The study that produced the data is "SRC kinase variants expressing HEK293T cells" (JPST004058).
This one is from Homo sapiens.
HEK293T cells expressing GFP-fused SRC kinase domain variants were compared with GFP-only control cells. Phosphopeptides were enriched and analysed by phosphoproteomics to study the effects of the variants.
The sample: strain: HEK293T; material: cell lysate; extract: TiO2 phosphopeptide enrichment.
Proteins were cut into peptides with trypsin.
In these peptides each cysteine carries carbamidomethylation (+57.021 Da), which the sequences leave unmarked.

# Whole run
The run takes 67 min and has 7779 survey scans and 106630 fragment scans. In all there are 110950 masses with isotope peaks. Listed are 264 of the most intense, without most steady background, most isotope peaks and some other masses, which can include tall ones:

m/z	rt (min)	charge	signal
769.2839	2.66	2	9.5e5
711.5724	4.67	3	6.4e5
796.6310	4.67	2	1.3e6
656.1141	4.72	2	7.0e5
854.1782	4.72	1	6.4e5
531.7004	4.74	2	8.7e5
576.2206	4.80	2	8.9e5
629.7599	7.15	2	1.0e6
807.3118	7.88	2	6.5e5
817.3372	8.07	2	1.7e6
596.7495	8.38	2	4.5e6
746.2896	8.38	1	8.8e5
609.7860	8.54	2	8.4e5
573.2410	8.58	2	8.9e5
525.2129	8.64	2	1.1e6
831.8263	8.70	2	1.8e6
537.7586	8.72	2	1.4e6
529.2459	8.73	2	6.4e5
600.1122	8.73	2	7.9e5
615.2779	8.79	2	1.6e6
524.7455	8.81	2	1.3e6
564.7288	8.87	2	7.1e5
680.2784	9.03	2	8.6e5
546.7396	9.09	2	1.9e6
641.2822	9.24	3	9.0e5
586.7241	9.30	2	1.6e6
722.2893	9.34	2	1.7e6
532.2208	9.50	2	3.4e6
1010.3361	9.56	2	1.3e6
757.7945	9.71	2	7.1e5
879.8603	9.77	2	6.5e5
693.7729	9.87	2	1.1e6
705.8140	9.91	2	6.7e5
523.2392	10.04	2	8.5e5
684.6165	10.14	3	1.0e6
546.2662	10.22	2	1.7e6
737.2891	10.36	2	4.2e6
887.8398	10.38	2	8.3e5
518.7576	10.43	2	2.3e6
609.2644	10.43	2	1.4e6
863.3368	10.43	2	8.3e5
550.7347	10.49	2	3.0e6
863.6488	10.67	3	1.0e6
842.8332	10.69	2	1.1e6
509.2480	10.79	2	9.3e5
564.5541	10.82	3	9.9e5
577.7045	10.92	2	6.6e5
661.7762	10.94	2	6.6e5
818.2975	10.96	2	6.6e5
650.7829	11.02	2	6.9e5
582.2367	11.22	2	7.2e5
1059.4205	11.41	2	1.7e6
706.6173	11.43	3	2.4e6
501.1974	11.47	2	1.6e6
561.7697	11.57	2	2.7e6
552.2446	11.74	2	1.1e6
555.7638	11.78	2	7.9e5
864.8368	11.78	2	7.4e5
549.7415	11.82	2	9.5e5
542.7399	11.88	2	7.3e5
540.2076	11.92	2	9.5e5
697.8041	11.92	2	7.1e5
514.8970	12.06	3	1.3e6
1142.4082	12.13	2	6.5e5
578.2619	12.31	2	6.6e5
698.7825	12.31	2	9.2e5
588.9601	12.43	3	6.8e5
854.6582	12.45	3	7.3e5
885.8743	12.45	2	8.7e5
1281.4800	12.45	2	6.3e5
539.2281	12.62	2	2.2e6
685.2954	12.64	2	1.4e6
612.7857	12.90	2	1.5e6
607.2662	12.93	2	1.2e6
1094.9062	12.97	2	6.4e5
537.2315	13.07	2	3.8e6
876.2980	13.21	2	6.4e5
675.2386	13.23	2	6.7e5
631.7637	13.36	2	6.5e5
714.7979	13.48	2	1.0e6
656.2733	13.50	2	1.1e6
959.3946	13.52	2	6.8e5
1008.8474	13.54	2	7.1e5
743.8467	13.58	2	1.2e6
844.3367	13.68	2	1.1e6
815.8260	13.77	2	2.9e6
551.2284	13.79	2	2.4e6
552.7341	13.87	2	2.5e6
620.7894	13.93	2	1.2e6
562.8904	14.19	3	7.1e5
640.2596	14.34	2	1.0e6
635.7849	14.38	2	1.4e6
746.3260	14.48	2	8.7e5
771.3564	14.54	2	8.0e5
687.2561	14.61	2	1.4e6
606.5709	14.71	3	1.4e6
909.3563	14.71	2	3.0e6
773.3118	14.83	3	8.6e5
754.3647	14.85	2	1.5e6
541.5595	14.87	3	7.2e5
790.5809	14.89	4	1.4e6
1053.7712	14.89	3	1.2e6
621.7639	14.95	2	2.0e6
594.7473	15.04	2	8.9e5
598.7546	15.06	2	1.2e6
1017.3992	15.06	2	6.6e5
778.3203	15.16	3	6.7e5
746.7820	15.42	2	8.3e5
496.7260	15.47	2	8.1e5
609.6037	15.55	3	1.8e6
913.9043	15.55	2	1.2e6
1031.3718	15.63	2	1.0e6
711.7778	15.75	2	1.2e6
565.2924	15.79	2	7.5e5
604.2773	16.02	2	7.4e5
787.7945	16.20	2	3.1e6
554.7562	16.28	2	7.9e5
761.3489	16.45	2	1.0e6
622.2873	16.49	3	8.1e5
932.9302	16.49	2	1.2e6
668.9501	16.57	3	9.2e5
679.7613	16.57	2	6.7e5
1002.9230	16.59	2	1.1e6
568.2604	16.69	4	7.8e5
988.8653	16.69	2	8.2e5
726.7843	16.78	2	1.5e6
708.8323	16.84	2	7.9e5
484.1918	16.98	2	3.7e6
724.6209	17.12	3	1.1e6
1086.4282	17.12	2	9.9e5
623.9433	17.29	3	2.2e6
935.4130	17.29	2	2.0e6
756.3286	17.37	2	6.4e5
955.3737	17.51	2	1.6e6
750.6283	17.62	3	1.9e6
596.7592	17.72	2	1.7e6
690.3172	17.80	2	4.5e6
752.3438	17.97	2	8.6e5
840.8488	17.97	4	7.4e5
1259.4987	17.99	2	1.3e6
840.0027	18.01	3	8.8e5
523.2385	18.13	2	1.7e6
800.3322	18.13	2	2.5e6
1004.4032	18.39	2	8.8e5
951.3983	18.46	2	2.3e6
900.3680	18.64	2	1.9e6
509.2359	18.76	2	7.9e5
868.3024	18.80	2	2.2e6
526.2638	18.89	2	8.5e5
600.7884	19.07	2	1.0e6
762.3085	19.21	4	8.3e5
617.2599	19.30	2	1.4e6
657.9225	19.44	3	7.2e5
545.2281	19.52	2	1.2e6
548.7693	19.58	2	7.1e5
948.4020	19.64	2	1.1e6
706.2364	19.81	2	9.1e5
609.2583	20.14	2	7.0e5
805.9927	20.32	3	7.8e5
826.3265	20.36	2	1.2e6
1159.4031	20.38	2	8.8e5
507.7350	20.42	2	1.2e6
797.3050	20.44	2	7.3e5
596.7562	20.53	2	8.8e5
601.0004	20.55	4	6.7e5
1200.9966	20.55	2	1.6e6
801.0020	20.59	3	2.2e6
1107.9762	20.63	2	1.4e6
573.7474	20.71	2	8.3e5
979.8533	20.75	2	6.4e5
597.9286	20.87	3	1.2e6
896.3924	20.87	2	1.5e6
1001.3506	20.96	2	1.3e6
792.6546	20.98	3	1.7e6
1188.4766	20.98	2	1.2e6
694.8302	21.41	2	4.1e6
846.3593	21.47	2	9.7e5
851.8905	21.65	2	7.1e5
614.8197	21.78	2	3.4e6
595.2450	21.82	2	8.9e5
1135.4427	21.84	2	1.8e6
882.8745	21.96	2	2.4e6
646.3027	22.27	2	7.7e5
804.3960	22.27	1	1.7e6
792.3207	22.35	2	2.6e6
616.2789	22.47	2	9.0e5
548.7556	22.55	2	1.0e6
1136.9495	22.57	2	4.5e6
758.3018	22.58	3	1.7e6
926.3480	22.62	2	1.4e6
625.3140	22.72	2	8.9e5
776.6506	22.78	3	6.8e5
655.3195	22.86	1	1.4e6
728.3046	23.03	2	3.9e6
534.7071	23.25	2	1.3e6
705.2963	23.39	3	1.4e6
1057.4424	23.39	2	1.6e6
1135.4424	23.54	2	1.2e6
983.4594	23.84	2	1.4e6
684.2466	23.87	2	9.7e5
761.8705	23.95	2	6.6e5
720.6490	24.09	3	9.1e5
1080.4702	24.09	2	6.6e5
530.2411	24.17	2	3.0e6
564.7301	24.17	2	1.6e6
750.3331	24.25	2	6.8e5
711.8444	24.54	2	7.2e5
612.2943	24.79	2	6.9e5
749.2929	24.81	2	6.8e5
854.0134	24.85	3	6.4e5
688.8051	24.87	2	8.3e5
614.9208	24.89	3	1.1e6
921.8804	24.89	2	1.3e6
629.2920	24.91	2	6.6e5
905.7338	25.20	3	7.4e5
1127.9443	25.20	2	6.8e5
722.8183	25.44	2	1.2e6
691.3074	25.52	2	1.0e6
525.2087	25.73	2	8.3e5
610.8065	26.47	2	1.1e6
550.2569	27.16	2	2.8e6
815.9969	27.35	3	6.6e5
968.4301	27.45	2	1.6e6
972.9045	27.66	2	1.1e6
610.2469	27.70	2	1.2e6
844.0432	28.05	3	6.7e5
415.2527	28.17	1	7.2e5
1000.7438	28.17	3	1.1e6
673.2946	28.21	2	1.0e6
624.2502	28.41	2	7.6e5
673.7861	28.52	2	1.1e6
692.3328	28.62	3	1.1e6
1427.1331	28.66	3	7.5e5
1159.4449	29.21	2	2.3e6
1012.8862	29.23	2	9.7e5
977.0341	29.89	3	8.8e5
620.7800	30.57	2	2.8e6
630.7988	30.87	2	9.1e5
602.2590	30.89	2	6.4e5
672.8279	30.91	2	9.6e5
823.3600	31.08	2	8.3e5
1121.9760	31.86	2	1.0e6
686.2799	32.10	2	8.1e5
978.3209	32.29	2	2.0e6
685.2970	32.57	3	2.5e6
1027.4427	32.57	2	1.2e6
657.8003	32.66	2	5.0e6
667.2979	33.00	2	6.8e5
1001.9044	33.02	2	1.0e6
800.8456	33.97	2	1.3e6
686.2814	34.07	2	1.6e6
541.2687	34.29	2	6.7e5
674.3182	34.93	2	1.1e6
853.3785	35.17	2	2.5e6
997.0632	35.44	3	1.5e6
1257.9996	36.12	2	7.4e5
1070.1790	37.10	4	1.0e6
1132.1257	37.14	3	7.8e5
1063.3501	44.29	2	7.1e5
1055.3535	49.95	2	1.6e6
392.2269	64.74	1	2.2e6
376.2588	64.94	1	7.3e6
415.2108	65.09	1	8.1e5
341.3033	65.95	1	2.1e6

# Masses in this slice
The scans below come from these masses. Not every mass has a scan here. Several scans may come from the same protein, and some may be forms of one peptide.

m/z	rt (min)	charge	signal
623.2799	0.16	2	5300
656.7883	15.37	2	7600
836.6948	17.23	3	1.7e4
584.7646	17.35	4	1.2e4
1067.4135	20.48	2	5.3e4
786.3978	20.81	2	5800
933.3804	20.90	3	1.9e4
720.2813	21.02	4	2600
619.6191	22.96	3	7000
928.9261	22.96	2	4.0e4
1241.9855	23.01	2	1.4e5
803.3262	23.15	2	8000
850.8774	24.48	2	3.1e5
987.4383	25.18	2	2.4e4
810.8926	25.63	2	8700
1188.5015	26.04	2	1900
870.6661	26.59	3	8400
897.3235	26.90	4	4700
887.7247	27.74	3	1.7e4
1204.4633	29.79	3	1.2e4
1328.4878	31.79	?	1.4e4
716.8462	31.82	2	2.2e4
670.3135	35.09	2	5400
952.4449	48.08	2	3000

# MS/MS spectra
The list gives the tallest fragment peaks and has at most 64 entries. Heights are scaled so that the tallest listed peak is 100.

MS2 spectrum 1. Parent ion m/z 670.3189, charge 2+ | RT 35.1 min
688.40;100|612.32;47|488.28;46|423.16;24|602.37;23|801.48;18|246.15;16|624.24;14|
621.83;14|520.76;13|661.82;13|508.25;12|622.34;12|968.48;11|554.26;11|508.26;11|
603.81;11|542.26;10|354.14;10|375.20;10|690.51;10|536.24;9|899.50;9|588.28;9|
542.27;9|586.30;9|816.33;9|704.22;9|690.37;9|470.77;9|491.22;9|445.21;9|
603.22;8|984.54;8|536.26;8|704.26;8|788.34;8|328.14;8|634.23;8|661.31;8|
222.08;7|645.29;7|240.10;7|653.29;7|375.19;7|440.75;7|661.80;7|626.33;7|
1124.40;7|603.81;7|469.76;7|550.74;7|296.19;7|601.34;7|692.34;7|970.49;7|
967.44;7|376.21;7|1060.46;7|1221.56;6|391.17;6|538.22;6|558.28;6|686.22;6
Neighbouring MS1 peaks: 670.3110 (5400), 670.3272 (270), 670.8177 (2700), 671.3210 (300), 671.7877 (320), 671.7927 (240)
Peak annotations: y3 +EAR at 375.20 | y4 +L at 488.28 | y6 +SL at 688.40 | y7 +L at 801.48 | y8 +S(+79.97) at 968.48 | y9-H3PO4 at 984.54 | b2-H2O at 240.10 | b3-H2O at 354.14 | b5-H3PO4 at 554.26 | b5-H2O at 634.23 | precursor-H2O(2+) at 661.31 | precursor-NH3(2+) at 661.80
Assignment: EQNS(+79.97)LSLLEAR, 0.99

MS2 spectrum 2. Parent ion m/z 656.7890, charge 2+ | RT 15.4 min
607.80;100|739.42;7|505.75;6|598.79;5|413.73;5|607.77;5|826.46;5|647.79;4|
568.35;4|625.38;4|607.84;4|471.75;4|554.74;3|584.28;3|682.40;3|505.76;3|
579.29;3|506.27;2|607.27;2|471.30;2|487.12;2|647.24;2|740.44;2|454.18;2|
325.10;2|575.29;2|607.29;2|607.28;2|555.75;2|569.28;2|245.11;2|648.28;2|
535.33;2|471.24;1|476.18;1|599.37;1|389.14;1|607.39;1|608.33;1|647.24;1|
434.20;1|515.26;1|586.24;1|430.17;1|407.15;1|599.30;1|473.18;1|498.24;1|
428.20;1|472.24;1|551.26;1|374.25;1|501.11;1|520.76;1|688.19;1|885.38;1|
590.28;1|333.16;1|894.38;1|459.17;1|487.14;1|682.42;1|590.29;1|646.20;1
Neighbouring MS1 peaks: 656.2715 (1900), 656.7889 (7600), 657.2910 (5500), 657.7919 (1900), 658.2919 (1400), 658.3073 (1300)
Peak annotations: -
Assignment: no peptide assigned

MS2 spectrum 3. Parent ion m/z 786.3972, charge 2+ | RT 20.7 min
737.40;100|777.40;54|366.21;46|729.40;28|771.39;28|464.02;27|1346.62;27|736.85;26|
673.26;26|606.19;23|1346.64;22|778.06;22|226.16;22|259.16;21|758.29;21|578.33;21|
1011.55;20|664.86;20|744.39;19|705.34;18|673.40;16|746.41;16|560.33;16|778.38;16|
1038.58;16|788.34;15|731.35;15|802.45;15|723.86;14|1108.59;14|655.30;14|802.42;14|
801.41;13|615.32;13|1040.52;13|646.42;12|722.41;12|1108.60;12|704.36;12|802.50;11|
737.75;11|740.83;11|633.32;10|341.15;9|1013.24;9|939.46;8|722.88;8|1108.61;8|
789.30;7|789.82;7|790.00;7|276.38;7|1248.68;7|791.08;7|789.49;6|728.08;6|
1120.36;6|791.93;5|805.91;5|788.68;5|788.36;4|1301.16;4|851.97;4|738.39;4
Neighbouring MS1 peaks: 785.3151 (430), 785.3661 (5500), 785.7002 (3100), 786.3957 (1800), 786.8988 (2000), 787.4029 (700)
Peak annotations: y5 at 633.32 | y6 +A at 704.36 | y7 +P at 801.41 | y9 +PL at 1011.55 | y10 +P at 1108.60 | y12 +AS(+79.97) at 1346.64 | b7 at 771.39 | b9 +PA at 939.46 | b10 +T at 1040.52 | y5-H2O at 615.32 | y12-H3PO4 at 1248.68 | b4-H3PO4 at 366.21 | b7-H3PO4 at 673.40 | precursor-H3PO4(2+) at 737.40 | precursor-H2O(2+) at 777.40
Assignment: KPAS(+79.97)PPLPATQQEK, 0.99

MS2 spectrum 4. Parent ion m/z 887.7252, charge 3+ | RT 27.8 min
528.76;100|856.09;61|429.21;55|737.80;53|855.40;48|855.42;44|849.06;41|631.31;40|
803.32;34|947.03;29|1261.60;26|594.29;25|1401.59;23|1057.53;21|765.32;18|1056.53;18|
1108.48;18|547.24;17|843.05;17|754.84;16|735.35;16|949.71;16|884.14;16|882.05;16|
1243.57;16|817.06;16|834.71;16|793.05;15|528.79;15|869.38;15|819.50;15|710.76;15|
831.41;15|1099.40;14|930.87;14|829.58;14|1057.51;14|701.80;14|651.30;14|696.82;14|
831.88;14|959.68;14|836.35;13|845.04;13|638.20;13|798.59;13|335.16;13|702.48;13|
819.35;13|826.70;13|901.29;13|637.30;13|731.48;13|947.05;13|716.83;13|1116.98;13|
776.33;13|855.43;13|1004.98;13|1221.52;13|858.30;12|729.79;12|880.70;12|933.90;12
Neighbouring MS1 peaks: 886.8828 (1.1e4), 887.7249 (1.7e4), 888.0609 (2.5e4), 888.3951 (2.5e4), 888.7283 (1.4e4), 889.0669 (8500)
Peak annotations: y4 at 429.21 | y8 at 831.41 | y10 +PQ at 1056.53 | y10(2+) at 528.76 | y11(2+) +M at 594.29 | y14(2+) +PQG at 735.35 | y23(3+) at 845.04 | b20(2+) at 1116.98 | b20-NH3(2+) at 1108.48 | precursor-NH3(3+) at 882.05 | y10+i at 1057.53
Assignment: QQAAYY(+79.97)AQTSPQGMPQHPPAPQGQ, 0.35 / QQAAY(+79.97)YAQTSPQGMPQHPPAPQGQ, 0.25
Positional isomers that this scan does not fully resolve.

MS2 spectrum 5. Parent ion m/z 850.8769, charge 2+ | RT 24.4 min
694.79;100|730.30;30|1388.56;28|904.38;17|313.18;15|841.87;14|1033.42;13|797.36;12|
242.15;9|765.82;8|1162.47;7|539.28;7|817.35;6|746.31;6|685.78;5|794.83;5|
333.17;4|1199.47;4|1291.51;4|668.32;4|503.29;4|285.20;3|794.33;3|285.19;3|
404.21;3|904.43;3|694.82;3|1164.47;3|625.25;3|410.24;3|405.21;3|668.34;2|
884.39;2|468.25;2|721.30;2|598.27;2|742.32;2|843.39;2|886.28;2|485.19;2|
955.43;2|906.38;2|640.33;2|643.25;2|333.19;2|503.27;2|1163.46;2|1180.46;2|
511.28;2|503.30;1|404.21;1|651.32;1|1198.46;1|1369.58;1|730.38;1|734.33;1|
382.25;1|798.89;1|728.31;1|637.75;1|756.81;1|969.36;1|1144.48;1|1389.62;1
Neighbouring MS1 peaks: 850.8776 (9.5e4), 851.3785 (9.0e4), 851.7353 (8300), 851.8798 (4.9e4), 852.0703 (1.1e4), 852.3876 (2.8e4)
Peak annotations: y3 +GEK at 333.17 | y4 +A at 404.21 | y5 +V at 503.29 | y6 +Y(+79.97) at 746.31 | y7 +A at 817.35 | y8 +S at 904.38 | y9 +E at 1033.42 | y10 +E at 1162.47 | y11 +E at 1291.51 | y12 +P at 1388.56 | y12(2+) at 694.79 | y13(2+) +A at 730.30 | y14(2+) +A at 765.82 | y15(2+) +G at 794.33 | b3 +LGA at 242.15 | b4 +A at 313.18 | b5 +P at 410.24 | b6 +E at 539.28 | b7 +E at 668.32 | b8 +E at 797.36 | b9 +S at 884.39 | b10 +A at 955.43 | b11 +Y(+79.97) at 1198.46 | y6-H2O at 728.31 | y11-NH3(2+) at 637.75 | y12-H2O(2+) at 685.78 | y13-H2O(2+) at 721.30 | y14-H2O(2+) at 756.81 | b11-H2O at 1180.46 | a4 at 285.19 | a7 at 640.33 | precursor-H2O(2+) at 841.87 | internal PEEE at 485.19 | internal PEEESA at 643.25 | y15(2+)+i at 794.83
Assignment: LGAAPEEESAY(+79.97)VAGEK, 0.99

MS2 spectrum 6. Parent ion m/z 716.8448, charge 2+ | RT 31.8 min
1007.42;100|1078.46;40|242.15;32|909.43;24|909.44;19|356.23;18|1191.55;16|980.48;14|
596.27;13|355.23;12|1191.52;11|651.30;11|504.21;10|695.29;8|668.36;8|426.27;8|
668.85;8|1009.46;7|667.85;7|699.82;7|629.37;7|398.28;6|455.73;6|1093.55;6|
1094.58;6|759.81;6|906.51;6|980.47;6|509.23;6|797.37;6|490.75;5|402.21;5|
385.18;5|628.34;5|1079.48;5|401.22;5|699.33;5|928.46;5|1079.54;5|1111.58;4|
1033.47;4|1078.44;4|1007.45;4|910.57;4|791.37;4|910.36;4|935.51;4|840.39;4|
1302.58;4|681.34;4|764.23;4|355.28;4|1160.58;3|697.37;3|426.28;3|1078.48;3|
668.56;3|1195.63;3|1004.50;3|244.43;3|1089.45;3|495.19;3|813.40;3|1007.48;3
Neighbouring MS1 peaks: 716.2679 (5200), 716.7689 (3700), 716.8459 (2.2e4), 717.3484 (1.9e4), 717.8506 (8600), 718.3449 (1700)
Peak annotations: y3 +PER at 401.22 | y6 +GGL at 628.34 | y8 +DS(+79.97) at 910.36 | y9 +P at 1007.42 | y9(2+) at 504.21 | y10 +A at 1078.46 | y11 +I at 1191.55 | y11(2+) at 596.27 | b2 +IQ at 242.15 | b3 +I at 355.23 | b4 +A at 426.27 | y7-H3PO4 at 697.37 | y9-H3PO4 at 909.44 | y10-H3PO4 at 980.48 | y10-H3PO4(2+) at 490.75 | y11-H3PO4 at 1093.55 | y12-NH3 at 1302.58 | y12-H2O(2+) at 651.30 | b12-H3PO4 at 1160.58 | a4 at 398.28 | precursor-H3PO4(2+) at 667.85
Assignment: IQIAPDS(+79.97)GGLPER, 0.99

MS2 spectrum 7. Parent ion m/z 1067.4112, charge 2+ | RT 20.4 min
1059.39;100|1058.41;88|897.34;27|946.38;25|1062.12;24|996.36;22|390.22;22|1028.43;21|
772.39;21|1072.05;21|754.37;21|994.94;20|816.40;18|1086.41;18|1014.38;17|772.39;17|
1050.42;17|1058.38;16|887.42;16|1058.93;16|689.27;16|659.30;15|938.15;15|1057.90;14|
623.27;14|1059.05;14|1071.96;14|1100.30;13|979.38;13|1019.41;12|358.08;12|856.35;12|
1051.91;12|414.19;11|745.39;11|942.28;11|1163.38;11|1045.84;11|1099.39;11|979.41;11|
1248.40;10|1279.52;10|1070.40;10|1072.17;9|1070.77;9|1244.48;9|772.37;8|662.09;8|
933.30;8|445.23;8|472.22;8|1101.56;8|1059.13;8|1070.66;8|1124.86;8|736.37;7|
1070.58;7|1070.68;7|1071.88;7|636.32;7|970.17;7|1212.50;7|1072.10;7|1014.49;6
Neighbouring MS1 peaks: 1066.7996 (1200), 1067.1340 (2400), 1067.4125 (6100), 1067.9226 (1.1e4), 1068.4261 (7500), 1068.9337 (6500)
Peak annotations: y6 at 689.27 | y10 at 1248.40 | b5 at 414.19 | b8 +GTS at 659.30 | b9 +L at 772.39 | b9-H2O at 754.37 | precursor-H2O(2+) at 1058.41
Assignment: IGGDAGTSLNS(+79.97)NDYGY(+79.97)GGQK, 0.45 / IGGDAGTSLNSNDY(+79.97)GY(+79.97)GGQK, 0.35 / IGGDAGTSLNS(+79.97)NDY(+79.97)GYGGQK, 0.05
Positional isomers that this scan does not fully resolve.

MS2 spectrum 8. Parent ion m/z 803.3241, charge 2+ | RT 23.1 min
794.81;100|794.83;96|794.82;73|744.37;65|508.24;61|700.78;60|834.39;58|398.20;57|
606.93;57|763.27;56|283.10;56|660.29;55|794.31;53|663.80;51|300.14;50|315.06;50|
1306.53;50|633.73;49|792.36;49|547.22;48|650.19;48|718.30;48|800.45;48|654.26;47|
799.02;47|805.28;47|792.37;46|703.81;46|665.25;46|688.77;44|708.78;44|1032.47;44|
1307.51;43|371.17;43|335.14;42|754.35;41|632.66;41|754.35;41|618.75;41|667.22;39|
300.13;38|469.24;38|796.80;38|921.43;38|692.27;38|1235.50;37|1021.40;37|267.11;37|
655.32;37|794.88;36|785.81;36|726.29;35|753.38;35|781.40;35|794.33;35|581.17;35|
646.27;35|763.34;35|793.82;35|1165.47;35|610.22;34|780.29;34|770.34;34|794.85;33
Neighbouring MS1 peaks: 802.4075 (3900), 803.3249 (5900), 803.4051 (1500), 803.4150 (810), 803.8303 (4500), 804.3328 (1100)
Peak annotations: y4 at 508.24 | y5 +F at 655.32 | y6 +H at 792.37 | y7 +E at 921.43 | y9 +AY(+79.97) at 1235.50 | y10 +A at 1306.53 | b3 +GNQ at 300.13 | b4 +A at 371.17 | y11-H2O(2+) at 708.78 | b6-H2O at 667.22 | precursor-H3PO4(2+) at 754.35 | precursor-H2O(2+) at 794.31 | precursor-NH3(2+) at 794.81 | precursor-H2O(2+)+i at 794.82
Assignment: GNQAAY(+79.97)EHFETMK, 0.99

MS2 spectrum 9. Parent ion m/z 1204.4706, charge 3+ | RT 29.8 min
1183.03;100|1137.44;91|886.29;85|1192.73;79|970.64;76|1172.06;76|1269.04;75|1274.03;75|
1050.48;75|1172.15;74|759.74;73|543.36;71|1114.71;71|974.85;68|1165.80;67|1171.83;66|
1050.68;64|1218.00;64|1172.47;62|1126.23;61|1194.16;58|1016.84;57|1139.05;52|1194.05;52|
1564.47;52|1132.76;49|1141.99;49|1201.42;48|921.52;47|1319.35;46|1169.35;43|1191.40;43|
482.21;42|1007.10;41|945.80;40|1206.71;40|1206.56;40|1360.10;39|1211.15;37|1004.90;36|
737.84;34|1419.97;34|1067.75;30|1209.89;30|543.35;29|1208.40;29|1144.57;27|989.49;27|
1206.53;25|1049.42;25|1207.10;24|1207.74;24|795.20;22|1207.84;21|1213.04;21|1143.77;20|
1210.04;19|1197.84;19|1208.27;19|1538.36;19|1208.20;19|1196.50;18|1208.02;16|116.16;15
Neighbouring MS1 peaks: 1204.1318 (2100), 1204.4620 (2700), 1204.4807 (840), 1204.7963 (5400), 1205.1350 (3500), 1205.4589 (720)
Peak annotations: -
Assignment: unassigned

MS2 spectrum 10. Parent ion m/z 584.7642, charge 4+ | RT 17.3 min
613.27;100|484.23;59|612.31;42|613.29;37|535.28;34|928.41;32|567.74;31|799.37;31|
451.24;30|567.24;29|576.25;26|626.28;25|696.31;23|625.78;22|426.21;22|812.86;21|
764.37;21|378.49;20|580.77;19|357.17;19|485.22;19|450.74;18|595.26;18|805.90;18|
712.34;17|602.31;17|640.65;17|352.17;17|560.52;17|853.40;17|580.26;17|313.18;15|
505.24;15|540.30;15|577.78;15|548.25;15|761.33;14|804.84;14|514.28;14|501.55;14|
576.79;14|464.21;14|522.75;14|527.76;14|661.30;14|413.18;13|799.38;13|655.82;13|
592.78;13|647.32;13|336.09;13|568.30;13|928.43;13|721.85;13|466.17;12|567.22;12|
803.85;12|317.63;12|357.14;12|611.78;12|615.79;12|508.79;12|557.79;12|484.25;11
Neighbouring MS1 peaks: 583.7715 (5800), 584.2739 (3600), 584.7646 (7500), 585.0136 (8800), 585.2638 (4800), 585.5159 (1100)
Peak annotations: -
Assignment: unidentified

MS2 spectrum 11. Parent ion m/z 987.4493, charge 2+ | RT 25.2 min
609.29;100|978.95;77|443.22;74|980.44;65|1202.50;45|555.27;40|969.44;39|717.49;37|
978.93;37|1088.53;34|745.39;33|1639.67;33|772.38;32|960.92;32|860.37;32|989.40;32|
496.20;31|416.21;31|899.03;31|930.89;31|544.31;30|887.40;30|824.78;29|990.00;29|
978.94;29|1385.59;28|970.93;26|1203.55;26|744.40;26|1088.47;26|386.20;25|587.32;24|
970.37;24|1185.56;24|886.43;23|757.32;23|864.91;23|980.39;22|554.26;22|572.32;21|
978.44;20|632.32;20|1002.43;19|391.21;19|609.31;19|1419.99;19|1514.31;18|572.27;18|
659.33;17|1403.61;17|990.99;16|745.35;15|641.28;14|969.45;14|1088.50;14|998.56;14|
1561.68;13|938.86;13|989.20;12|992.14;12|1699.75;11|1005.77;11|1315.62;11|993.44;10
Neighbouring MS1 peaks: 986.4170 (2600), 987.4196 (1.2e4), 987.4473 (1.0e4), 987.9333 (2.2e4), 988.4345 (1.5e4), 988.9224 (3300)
Peak annotations: y6 at 609.29 | y8 +DY at 887.40 | y10 +SN at 1088.47 | y19(2+) at 930.89 | b7 at 572.27 | b9 +SL at 772.38 | b10 +N at 886.43 | b13 +SND at 1202.50 | b18 at 1699.75 | y13-NH3 at 1385.59 | b7-H2O at 554.26 | b8-H2O at 641.28 | precursor-H2O(2+) at 978.44 | precursor-NH3(2+) at 978.93 | precursor-H2O(2+)+i at 978.94
Assignment: IGGDAGTSLNSNDYGYGGQK, 0.90

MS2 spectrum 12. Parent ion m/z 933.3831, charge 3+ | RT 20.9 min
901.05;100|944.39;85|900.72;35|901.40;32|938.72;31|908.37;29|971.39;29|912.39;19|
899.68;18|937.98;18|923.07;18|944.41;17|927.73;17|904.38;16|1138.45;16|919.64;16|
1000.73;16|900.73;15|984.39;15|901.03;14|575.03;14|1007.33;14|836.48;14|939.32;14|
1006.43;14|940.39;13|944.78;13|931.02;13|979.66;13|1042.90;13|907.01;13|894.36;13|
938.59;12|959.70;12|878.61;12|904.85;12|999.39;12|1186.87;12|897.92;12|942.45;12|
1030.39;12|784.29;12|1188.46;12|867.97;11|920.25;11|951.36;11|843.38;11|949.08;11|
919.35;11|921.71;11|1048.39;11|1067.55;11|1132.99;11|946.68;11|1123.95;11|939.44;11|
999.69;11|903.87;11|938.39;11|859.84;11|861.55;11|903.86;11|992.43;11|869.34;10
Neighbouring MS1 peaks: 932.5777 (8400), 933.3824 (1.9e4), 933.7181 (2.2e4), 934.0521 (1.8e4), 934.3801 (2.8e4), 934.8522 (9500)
Peak annotations: y8 at 992.43 | b8 at 984.39 | b15(2+) at 903.86 | b19-H2O(2+) at 1123.95 | b20-H2O(2+) at 1188.46 | precursor-H3PO4(3+) at 900.72 | precursor-H3PO4(3+)+i at 901.05
Assignment: VTRS(+79.97)PS(+79.97)PVPQEEHSDPEMTEEEK, 0.35 / VTRSPS(+79.97)PVPQEEHS(+79.97)DPEMTEEEK, 0.10 / VTRS(+79.97)PSPVPQEEHS(+79.97)DPEMTEEEK, 0.05
Positional isomers that this scan does not fully resolve.

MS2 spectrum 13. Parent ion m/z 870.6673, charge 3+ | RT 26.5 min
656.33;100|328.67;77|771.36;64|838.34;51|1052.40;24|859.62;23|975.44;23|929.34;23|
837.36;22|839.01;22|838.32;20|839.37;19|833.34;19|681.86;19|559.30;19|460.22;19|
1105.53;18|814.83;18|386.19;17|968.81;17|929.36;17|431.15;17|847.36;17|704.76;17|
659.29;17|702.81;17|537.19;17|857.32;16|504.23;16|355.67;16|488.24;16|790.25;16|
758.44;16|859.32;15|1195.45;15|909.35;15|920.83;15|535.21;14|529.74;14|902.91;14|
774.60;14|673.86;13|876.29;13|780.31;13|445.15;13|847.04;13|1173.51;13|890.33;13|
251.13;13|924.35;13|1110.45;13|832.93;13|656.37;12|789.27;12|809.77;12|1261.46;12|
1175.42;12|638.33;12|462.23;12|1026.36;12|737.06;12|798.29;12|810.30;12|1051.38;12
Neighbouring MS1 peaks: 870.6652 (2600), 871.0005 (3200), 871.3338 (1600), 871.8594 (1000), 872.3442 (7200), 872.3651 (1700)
Peak annotations: y4 at 462.23 | y6 +PP at 656.33 | y6(2+) at 328.67 | y7 +D at 771.36 | y7(2+) at 386.19 | y9 +GF at 975.44 | y15(2+) at 780.31 | y17(2+) +EE at 909.35 | b5 at 535.21 | b9 at 1051.38 | b11 +GS at 1195.45 | y6-H2O at 638.33 | y11-H3PO4 at 1173.51 | y13-H3PO4(2+) at 659.29 | y14-H3PO4(2+) at 702.81 | internal GEEE at 445.15
Assignment: NYAGEEEEEGSGSS(+79.97)EGFDPPATDR, 0.60 / NYAGEEEEEGSGS(+79.97)SEGFDPPATDR, 0.25 / NYAGEEEEEGS(+79.97)GSSEGFDPPATDR, 0.05
Positional isomers that this scan does not fully resolve.

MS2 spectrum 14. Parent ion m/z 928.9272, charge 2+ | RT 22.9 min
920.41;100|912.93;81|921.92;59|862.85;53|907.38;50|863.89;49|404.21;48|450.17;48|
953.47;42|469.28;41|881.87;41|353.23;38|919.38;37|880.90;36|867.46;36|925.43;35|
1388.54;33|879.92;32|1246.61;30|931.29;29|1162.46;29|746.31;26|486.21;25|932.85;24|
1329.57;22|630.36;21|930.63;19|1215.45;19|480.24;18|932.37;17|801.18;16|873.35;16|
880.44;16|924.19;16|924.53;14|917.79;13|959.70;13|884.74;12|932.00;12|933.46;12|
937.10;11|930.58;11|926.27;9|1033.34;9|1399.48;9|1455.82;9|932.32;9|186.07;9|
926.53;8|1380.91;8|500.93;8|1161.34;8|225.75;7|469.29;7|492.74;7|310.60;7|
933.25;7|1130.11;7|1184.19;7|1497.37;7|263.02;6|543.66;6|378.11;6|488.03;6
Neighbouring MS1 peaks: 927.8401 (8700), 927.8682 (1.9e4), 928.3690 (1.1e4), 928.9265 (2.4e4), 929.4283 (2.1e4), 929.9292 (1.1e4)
Relative to scan 5, this peptide measures about 156.10 Da heavier. The peaks in common include scan 5's y4, y6, y10 and y12. Moved by the same mass: that scan's b4 to 469.28 (b5 here), b8 to 953.47 (b9 here).
Peak annotations: y4 at 404.21 | y6 +Y(+79.97)V at 746.31 | y10 at 1162.46 | y12 +PE at 1388.54 | b5 at 469.28 | b9 at 953.47 | precursor-NH3(2+) at 920.41
Assignment: RLGAAPEEESAY(+79.97)VAGEK, 0.55

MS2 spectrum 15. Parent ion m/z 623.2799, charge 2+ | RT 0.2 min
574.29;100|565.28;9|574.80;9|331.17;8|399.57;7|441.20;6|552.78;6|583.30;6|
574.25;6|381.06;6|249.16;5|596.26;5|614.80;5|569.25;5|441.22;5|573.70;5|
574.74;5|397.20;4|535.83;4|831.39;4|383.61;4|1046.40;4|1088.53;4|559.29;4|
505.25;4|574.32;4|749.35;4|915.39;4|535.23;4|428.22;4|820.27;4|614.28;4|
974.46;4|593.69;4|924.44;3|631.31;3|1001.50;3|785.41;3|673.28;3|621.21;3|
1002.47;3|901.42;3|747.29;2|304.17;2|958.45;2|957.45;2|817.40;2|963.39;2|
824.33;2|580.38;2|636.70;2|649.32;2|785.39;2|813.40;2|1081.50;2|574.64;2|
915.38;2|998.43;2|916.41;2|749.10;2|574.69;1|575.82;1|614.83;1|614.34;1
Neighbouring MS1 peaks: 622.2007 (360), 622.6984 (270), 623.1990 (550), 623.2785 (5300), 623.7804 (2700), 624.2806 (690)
Peak annotations: y7 at 747.29 | y9 +PA at 915.38 | b3 +SSR at 331.17 | b9 at 831.39 | y7-H3PO4 at 649.32 | y9-H3PO4 at 817.40 | precursor-H3PO4(2+) at 574.29 | precursor-H2O(2+) at 614.28
Assignment: SSRPASASSS(+79.97)TK, 0.35 / SSRPASASSST(+79.97)K, 0.25 / SSRPAS(+79.97)ASSSTK, 0.20 / SSRPASAS(+79.97)SSTK, 0.10
Positional isomers that this scan does not fully resolve.

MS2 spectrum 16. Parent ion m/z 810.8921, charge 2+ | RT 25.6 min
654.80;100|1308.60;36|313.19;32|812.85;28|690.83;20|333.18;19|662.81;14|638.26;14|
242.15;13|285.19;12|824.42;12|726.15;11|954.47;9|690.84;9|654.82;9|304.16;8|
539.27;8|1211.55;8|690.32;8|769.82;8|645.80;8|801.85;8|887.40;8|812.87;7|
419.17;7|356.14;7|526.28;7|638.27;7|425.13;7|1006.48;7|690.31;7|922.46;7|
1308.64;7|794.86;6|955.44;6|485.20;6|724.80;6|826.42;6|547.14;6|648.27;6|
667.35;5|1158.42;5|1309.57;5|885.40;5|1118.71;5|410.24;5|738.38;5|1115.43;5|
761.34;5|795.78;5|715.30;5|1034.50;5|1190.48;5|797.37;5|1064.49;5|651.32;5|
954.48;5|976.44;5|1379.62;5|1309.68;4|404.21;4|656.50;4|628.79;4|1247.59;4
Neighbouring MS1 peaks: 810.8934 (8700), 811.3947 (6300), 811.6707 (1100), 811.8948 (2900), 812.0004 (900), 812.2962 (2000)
Against scan 5, the neutral mass is about 79.97 Da lighter. The peaks in common include scan 5's b3, b4, b5, b6, b8, b10, y3 and y4. Moved by the same mass, divided by the ion's charge: scan 5's y8 to 824.42, y11 to 1211.55, y12 to 1308.60, y12(2+) to 654.80, y13(2+) to 690.32.
Peak annotations: y3 +GEK at 333.18 | y4 +A at 404.21 | y8 at 824.42 | y11 +EEE at 1211.55 | y12 +P at 1308.60 | y12(2+) at 654.80 | y13 +A at 1379.62 | y13(2+) at 690.32 | b3 +LGA at 242.15 | b4 +A at 313.19 | b5 +P at 410.24 | b6 +E at 539.27 | b8 +EE at 797.37 | b10 +SA at 955.44 | y10-H2O at 1064.49 | y12-H2O(2+) at 645.80 | internal PEE at 356.14
Assignment: LGAAPEEESAYVAGEK, 0.99

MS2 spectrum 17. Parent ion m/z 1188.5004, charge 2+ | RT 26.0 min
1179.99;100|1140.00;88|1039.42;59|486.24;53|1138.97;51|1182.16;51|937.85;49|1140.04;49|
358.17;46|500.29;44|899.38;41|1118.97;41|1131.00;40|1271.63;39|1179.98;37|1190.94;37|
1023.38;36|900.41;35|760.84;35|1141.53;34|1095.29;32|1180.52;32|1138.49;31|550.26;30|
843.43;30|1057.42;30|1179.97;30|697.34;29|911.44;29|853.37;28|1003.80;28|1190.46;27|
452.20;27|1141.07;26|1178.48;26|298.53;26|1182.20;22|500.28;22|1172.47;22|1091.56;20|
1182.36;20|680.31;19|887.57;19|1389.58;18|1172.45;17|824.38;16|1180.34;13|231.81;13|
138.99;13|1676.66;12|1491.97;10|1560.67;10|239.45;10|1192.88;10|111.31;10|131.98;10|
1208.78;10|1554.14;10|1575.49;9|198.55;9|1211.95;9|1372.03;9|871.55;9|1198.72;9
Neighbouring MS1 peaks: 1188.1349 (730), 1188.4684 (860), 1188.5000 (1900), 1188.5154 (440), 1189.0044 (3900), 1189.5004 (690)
Peak annotations: y4 at 500.28 | y7 +TMS(+79.97) at 899.38 | y9 +SA at 1057.42 | y10 +D at 1172.47 | b3 +QQT at 358.17 | b4 +Q at 486.24 | y9-H2O at 1039.42 | b7-NH3 at 824.38 | b12-NH3 at 1389.58 | b14-H2O at 1560.67 | precursor-NH3(2+) at 1179.99
Assignment: QQTQQVQS(+79.97)PVDSATMS(+79.97)PVER, 0.50 / QQTQQVQSPVDS(+79.97)ATMS(+79.97)PVER, 0.30 / QQTQQVQSPVDSAT(+79.97)MS(+79.97)PVER, 0.05
Positional isomers that this scan does not fully resolve.

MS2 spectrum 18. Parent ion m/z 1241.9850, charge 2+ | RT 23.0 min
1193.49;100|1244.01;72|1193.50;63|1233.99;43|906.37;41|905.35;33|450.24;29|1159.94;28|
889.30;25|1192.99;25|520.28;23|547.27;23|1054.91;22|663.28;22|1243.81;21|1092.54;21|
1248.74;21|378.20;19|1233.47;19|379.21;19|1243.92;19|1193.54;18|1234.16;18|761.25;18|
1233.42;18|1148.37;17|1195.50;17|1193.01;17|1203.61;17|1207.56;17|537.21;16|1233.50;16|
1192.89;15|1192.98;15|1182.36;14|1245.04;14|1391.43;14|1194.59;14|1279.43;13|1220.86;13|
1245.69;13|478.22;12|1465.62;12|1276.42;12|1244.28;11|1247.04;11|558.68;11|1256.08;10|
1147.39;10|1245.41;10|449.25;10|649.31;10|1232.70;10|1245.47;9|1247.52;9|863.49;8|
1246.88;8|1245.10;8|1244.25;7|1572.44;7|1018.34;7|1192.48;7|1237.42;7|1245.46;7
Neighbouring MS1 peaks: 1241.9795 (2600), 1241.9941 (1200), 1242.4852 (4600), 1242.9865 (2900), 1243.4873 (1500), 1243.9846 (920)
Peak annotations: y4 at 378.20 | y7 +EAA at 649.31 | y12 at 1207.56 | y14 +EE at 1465.62 | b4 at 478.22 | b7 +S(+79.97)DE at 889.30 | b8 +E at 1018.34 | b9 +E at 1147.39 | b10 +E at 1276.42 | b11 +D at 1391.43 | b21-H2O(2+) at 1159.94 | precursor-H3PO4(2+) at 1192.99 | precursor-NH3(2+) at 1233.47 | precursor-H3PO4(2+)+i at 1193.50
Assignment: SKFDS(+79.97)DEEEEDTENVEAASSGK, 0.60 / S(+79.97)KFDSDEEEEDTENVEAASSGK, 0.30
Positional isomers that this scan does not fully resolve.

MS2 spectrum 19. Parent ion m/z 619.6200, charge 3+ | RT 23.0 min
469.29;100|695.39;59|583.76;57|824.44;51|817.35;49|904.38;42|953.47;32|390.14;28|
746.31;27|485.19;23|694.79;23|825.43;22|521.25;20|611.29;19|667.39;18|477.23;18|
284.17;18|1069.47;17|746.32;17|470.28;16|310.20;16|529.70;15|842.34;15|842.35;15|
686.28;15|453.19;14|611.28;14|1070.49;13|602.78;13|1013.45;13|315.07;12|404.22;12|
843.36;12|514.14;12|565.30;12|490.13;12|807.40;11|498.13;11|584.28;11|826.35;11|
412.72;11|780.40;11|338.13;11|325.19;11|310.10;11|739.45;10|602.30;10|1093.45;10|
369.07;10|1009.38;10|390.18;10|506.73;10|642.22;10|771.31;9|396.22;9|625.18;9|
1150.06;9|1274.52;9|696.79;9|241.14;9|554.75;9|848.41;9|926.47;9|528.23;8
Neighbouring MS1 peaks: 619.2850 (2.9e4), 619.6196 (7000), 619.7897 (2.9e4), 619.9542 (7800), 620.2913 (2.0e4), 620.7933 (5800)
Compared with scan 5, this peptide measures about 156.10 Da heavier. Shared peaks include that scan's y4, y6, y7, y8 and y12(2+). Shifted by that mass: scan 5's b4 to 469.29 (b5 here), b6 to 695.39 (b7 here), b7 to 824.44 (b8 here), b8 to 953.47 (b9 here).
Peak annotations: y4 at 404.22 | y6 +Y(+79.97)V at 746.31 | y7 +A at 817.35 | y8 +S at 904.38 | y12(2+) at 694.79 | b5 at 469.29 | b7 +PE at 695.39 | b8 +E at 824.44 | b8(2+) at 412.72 | b9 +E at 953.47 | b9(2+) at 477.23 | y12-NH3(2+) at 686.28 | y16-NH3(2+) at 842.35 | b8-NH3 at 807.40 | a7 at 667.39 | internal AY(+79.97) at 315.07 | internal PEEE at 485.19
Assignment: RLGAAPEEESAY(+79.97)VAGEK, 0.90

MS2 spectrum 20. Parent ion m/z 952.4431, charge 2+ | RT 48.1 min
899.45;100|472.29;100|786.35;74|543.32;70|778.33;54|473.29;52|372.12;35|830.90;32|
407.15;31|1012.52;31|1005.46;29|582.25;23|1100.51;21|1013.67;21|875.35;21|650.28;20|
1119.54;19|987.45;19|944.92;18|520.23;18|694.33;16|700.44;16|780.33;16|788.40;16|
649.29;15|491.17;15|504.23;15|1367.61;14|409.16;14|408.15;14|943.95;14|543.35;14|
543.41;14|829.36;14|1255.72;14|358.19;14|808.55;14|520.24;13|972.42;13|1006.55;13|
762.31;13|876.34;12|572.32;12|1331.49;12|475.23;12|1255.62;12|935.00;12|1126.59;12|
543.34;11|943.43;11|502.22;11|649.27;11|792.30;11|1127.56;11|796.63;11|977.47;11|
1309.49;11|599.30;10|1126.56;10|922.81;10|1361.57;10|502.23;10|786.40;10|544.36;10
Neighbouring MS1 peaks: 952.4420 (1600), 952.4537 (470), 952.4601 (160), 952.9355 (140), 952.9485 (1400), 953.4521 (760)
Peak annotations: y4 at 472.29 | y5 +A at 543.32 | y6 +Y(+79.97) at 786.35 | y7 +L at 899.45 | y8 +L at 1012.52 | y9 +N at 1126.56 | y10 +E at 1255.62 | y13(2+) +YLE at 830.90 | b3 +ENY at 407.15 | b4 +L at 520.24 | b5 +E at 649.29 | b6 +E at 778.33 | b8 +NL at 1005.46 | b10 +LY(+79.97) at 1361.57 | y11-NH3 at 1367.61 | b4-H2O at 502.23 | b7-NH3 at 875.35 | b8-H2O at 987.45 | b9-H2O at 1100.51 | precursor-H2O(2+) at 943.43 | y9+i at 1127.56
Assignment: ENYLEENLLY(+79.97)APSLR, 0.99

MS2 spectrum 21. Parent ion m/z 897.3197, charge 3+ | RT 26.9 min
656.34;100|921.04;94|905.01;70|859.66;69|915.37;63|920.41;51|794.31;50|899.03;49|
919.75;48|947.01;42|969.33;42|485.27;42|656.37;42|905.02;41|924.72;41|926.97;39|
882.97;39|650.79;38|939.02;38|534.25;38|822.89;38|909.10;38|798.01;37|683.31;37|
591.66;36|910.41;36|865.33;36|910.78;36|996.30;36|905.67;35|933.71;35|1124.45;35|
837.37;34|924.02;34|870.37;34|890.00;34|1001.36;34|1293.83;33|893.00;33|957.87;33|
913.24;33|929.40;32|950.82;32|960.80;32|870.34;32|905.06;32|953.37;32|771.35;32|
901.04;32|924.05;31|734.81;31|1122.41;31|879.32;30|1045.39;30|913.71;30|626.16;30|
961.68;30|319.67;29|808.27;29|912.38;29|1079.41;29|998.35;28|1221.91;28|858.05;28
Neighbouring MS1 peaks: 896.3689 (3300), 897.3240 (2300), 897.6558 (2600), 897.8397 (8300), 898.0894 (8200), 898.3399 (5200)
Peak annotations: y6 at 656.34 | y7 +D at 771.35 | y6-H2O(2+) at 319.67 | y21-H3PO4(2+) at 1122.41
Assignment: NYAGEEEEEGSGS(+79.97)S(+79.97)EGFDPPATDR, 0.15 / NY(+79.97)AGEEEEEGSGSS(+79.97)EGFDPPATDR, 0.15 / NYAGEEEEEGS(+79.97)GSS(+79.97)EGFDPPATDR, 0.15 / NY(+79.97)AGEEEEEGSGS(+79.97)SEGFDPPATDR, 0.05
Positional isomers that this scan does not fully resolve.

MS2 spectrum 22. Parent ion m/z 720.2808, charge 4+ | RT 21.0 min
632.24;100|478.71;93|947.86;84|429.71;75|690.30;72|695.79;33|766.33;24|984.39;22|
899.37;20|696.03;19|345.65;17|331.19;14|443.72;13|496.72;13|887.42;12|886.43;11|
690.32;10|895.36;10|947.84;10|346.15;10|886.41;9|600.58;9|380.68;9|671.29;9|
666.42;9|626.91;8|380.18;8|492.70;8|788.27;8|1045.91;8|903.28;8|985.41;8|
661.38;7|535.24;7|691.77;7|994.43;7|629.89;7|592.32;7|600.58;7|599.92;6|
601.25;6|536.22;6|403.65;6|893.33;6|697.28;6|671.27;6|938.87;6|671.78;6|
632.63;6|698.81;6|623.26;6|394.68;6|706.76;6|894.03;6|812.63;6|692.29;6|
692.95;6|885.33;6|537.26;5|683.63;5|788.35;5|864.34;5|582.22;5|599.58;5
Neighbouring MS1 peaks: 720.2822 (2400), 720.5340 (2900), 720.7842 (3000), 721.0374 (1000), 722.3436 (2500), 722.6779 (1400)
Peak annotations: y6 at 766.33 | y7 +E at 895.36 | y8(2+) +P at 496.72 | y15(2+) at 947.86 | y15(3+) at 632.24 | y17(2+) +PV at 1045.91 | y21(3+) at 893.33 | b6 at 788.27 | b7 +P at 885.33 | b8 +V at 984.39 | b8(2+) at 492.70 | y15-H2O(2+) at 938.87 | b6-H3PO4 at 690.30 | b6-H3PO4(2+) at 345.65 | b8-H3PO4 at 886.41 | b8-H3PO4(2+) at 443.72 | precursor-H3PO4(4+) at 695.79 | precursor-H3PO4(4+)+i at 696.03
Assignment: VTRS(+79.97)PS(+79.97)PVPQEEHS(+79.97)DPEMTEEEK, 0.70 / VT(+79.97)RSPS(+79.97)PVPQEEHS(+79.97)DPEMTEEEK, 0.05 / VT(+79.97)RS(+79.97)PSPVPQEEHS(+79.97)DPEMTEEEK, 0.05
Positional isomers that this scan does not fully resolve.

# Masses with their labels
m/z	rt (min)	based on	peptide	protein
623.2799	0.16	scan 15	SSRPASASSS(+79.97)TK (site uncertain)	NCOA6
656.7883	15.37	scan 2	unknown	-
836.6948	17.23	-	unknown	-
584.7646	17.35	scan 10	unknown	-
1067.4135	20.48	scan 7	IGGDAGTSLNS(+79.97)NDYGY(+79.97)GGQK (site uncertain)	FUBP1
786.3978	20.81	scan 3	KPAS(+79.97)PPLPATQQEK	CRACD
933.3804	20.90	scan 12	VTRS(+79.97)PS(+79.97)PVPQEEHSDPEMTEEEK (only a guess)	PNISR, if the peptide is right
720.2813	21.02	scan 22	VTRS(+79.97)PS(+79.97)PVPQEEHS(+79.97)DPEMTEEEK (site uncertain)	PNISR
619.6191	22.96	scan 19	RLGAAPEEESAY(+79.97)VAGEK	NSFL1C
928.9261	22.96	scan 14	RLGAAPEEESAY(+79.97)VAGEK (uncertain)	NSFL1C, if the peptide is right
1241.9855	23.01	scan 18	SKFDS(+79.97)DEEEEDTENVEAASSGK (site uncertain)	PNISR
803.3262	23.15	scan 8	GNQAAY(+79.97)EHFETMK	VCL
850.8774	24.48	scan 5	LGAAPEEESAY(+79.97)VAGEK	NSFL1C
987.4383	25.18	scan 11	IGGDAGTSLNSNDYGYGGQK	FUBP1
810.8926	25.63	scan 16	LGAAPEEESAYVAGEK	NSFL1C
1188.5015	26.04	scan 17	QQTQQVQS(+79.97)PVDSATMS(+79.97)PVER (site uncertain)	RASAL2
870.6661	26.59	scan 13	NYAGEEEEEGSGSS(+79.97)EGFDPPATDR (site uncertain)	YBX3
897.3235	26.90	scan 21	NYAGEEEEEGSGS(+79.97)S(+79.97)EGFDPPATDR (only a guess)	YBX3, if the peptide is right
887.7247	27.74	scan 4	QQAAYY(+79.97)AQTSPQGMPQHPPAPQGQ (only a guess)	FUBP1, if the peptide is right
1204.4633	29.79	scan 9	unknown	-
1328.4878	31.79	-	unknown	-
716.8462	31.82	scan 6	IQIAPDS(+79.97)GGLPER	FUBP1
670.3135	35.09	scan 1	EQNS(+79.97)LSLLEAR	PNISR
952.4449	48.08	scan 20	ENYLEENLLY(+79.97)APSLR	DHX30

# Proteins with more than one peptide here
- Scans 1, 18 and 22: 3 peptides of Arginine/serine-rich protein PNISR (PNISR, Q8TF01). These scans cover residues 286-330 and 462-472 of its 805 residues. Scan 12 may belong here too.
- Scans 5, 16 and 19: 2 peptides of NSFL1 cofactor p47 (NSFL1C, Q9UNZ2). These scans cover residues 156-172 of its 370 residues. Scan 14 may belong here too.
- Scans 6, 7 and 11: 2 peptides of Far upstream element-binding protein 1 (FUBP1, Q96AE4). These scans cover residues 45-64 and 134-146 of its 644 residues. Scan 4 may belong here too.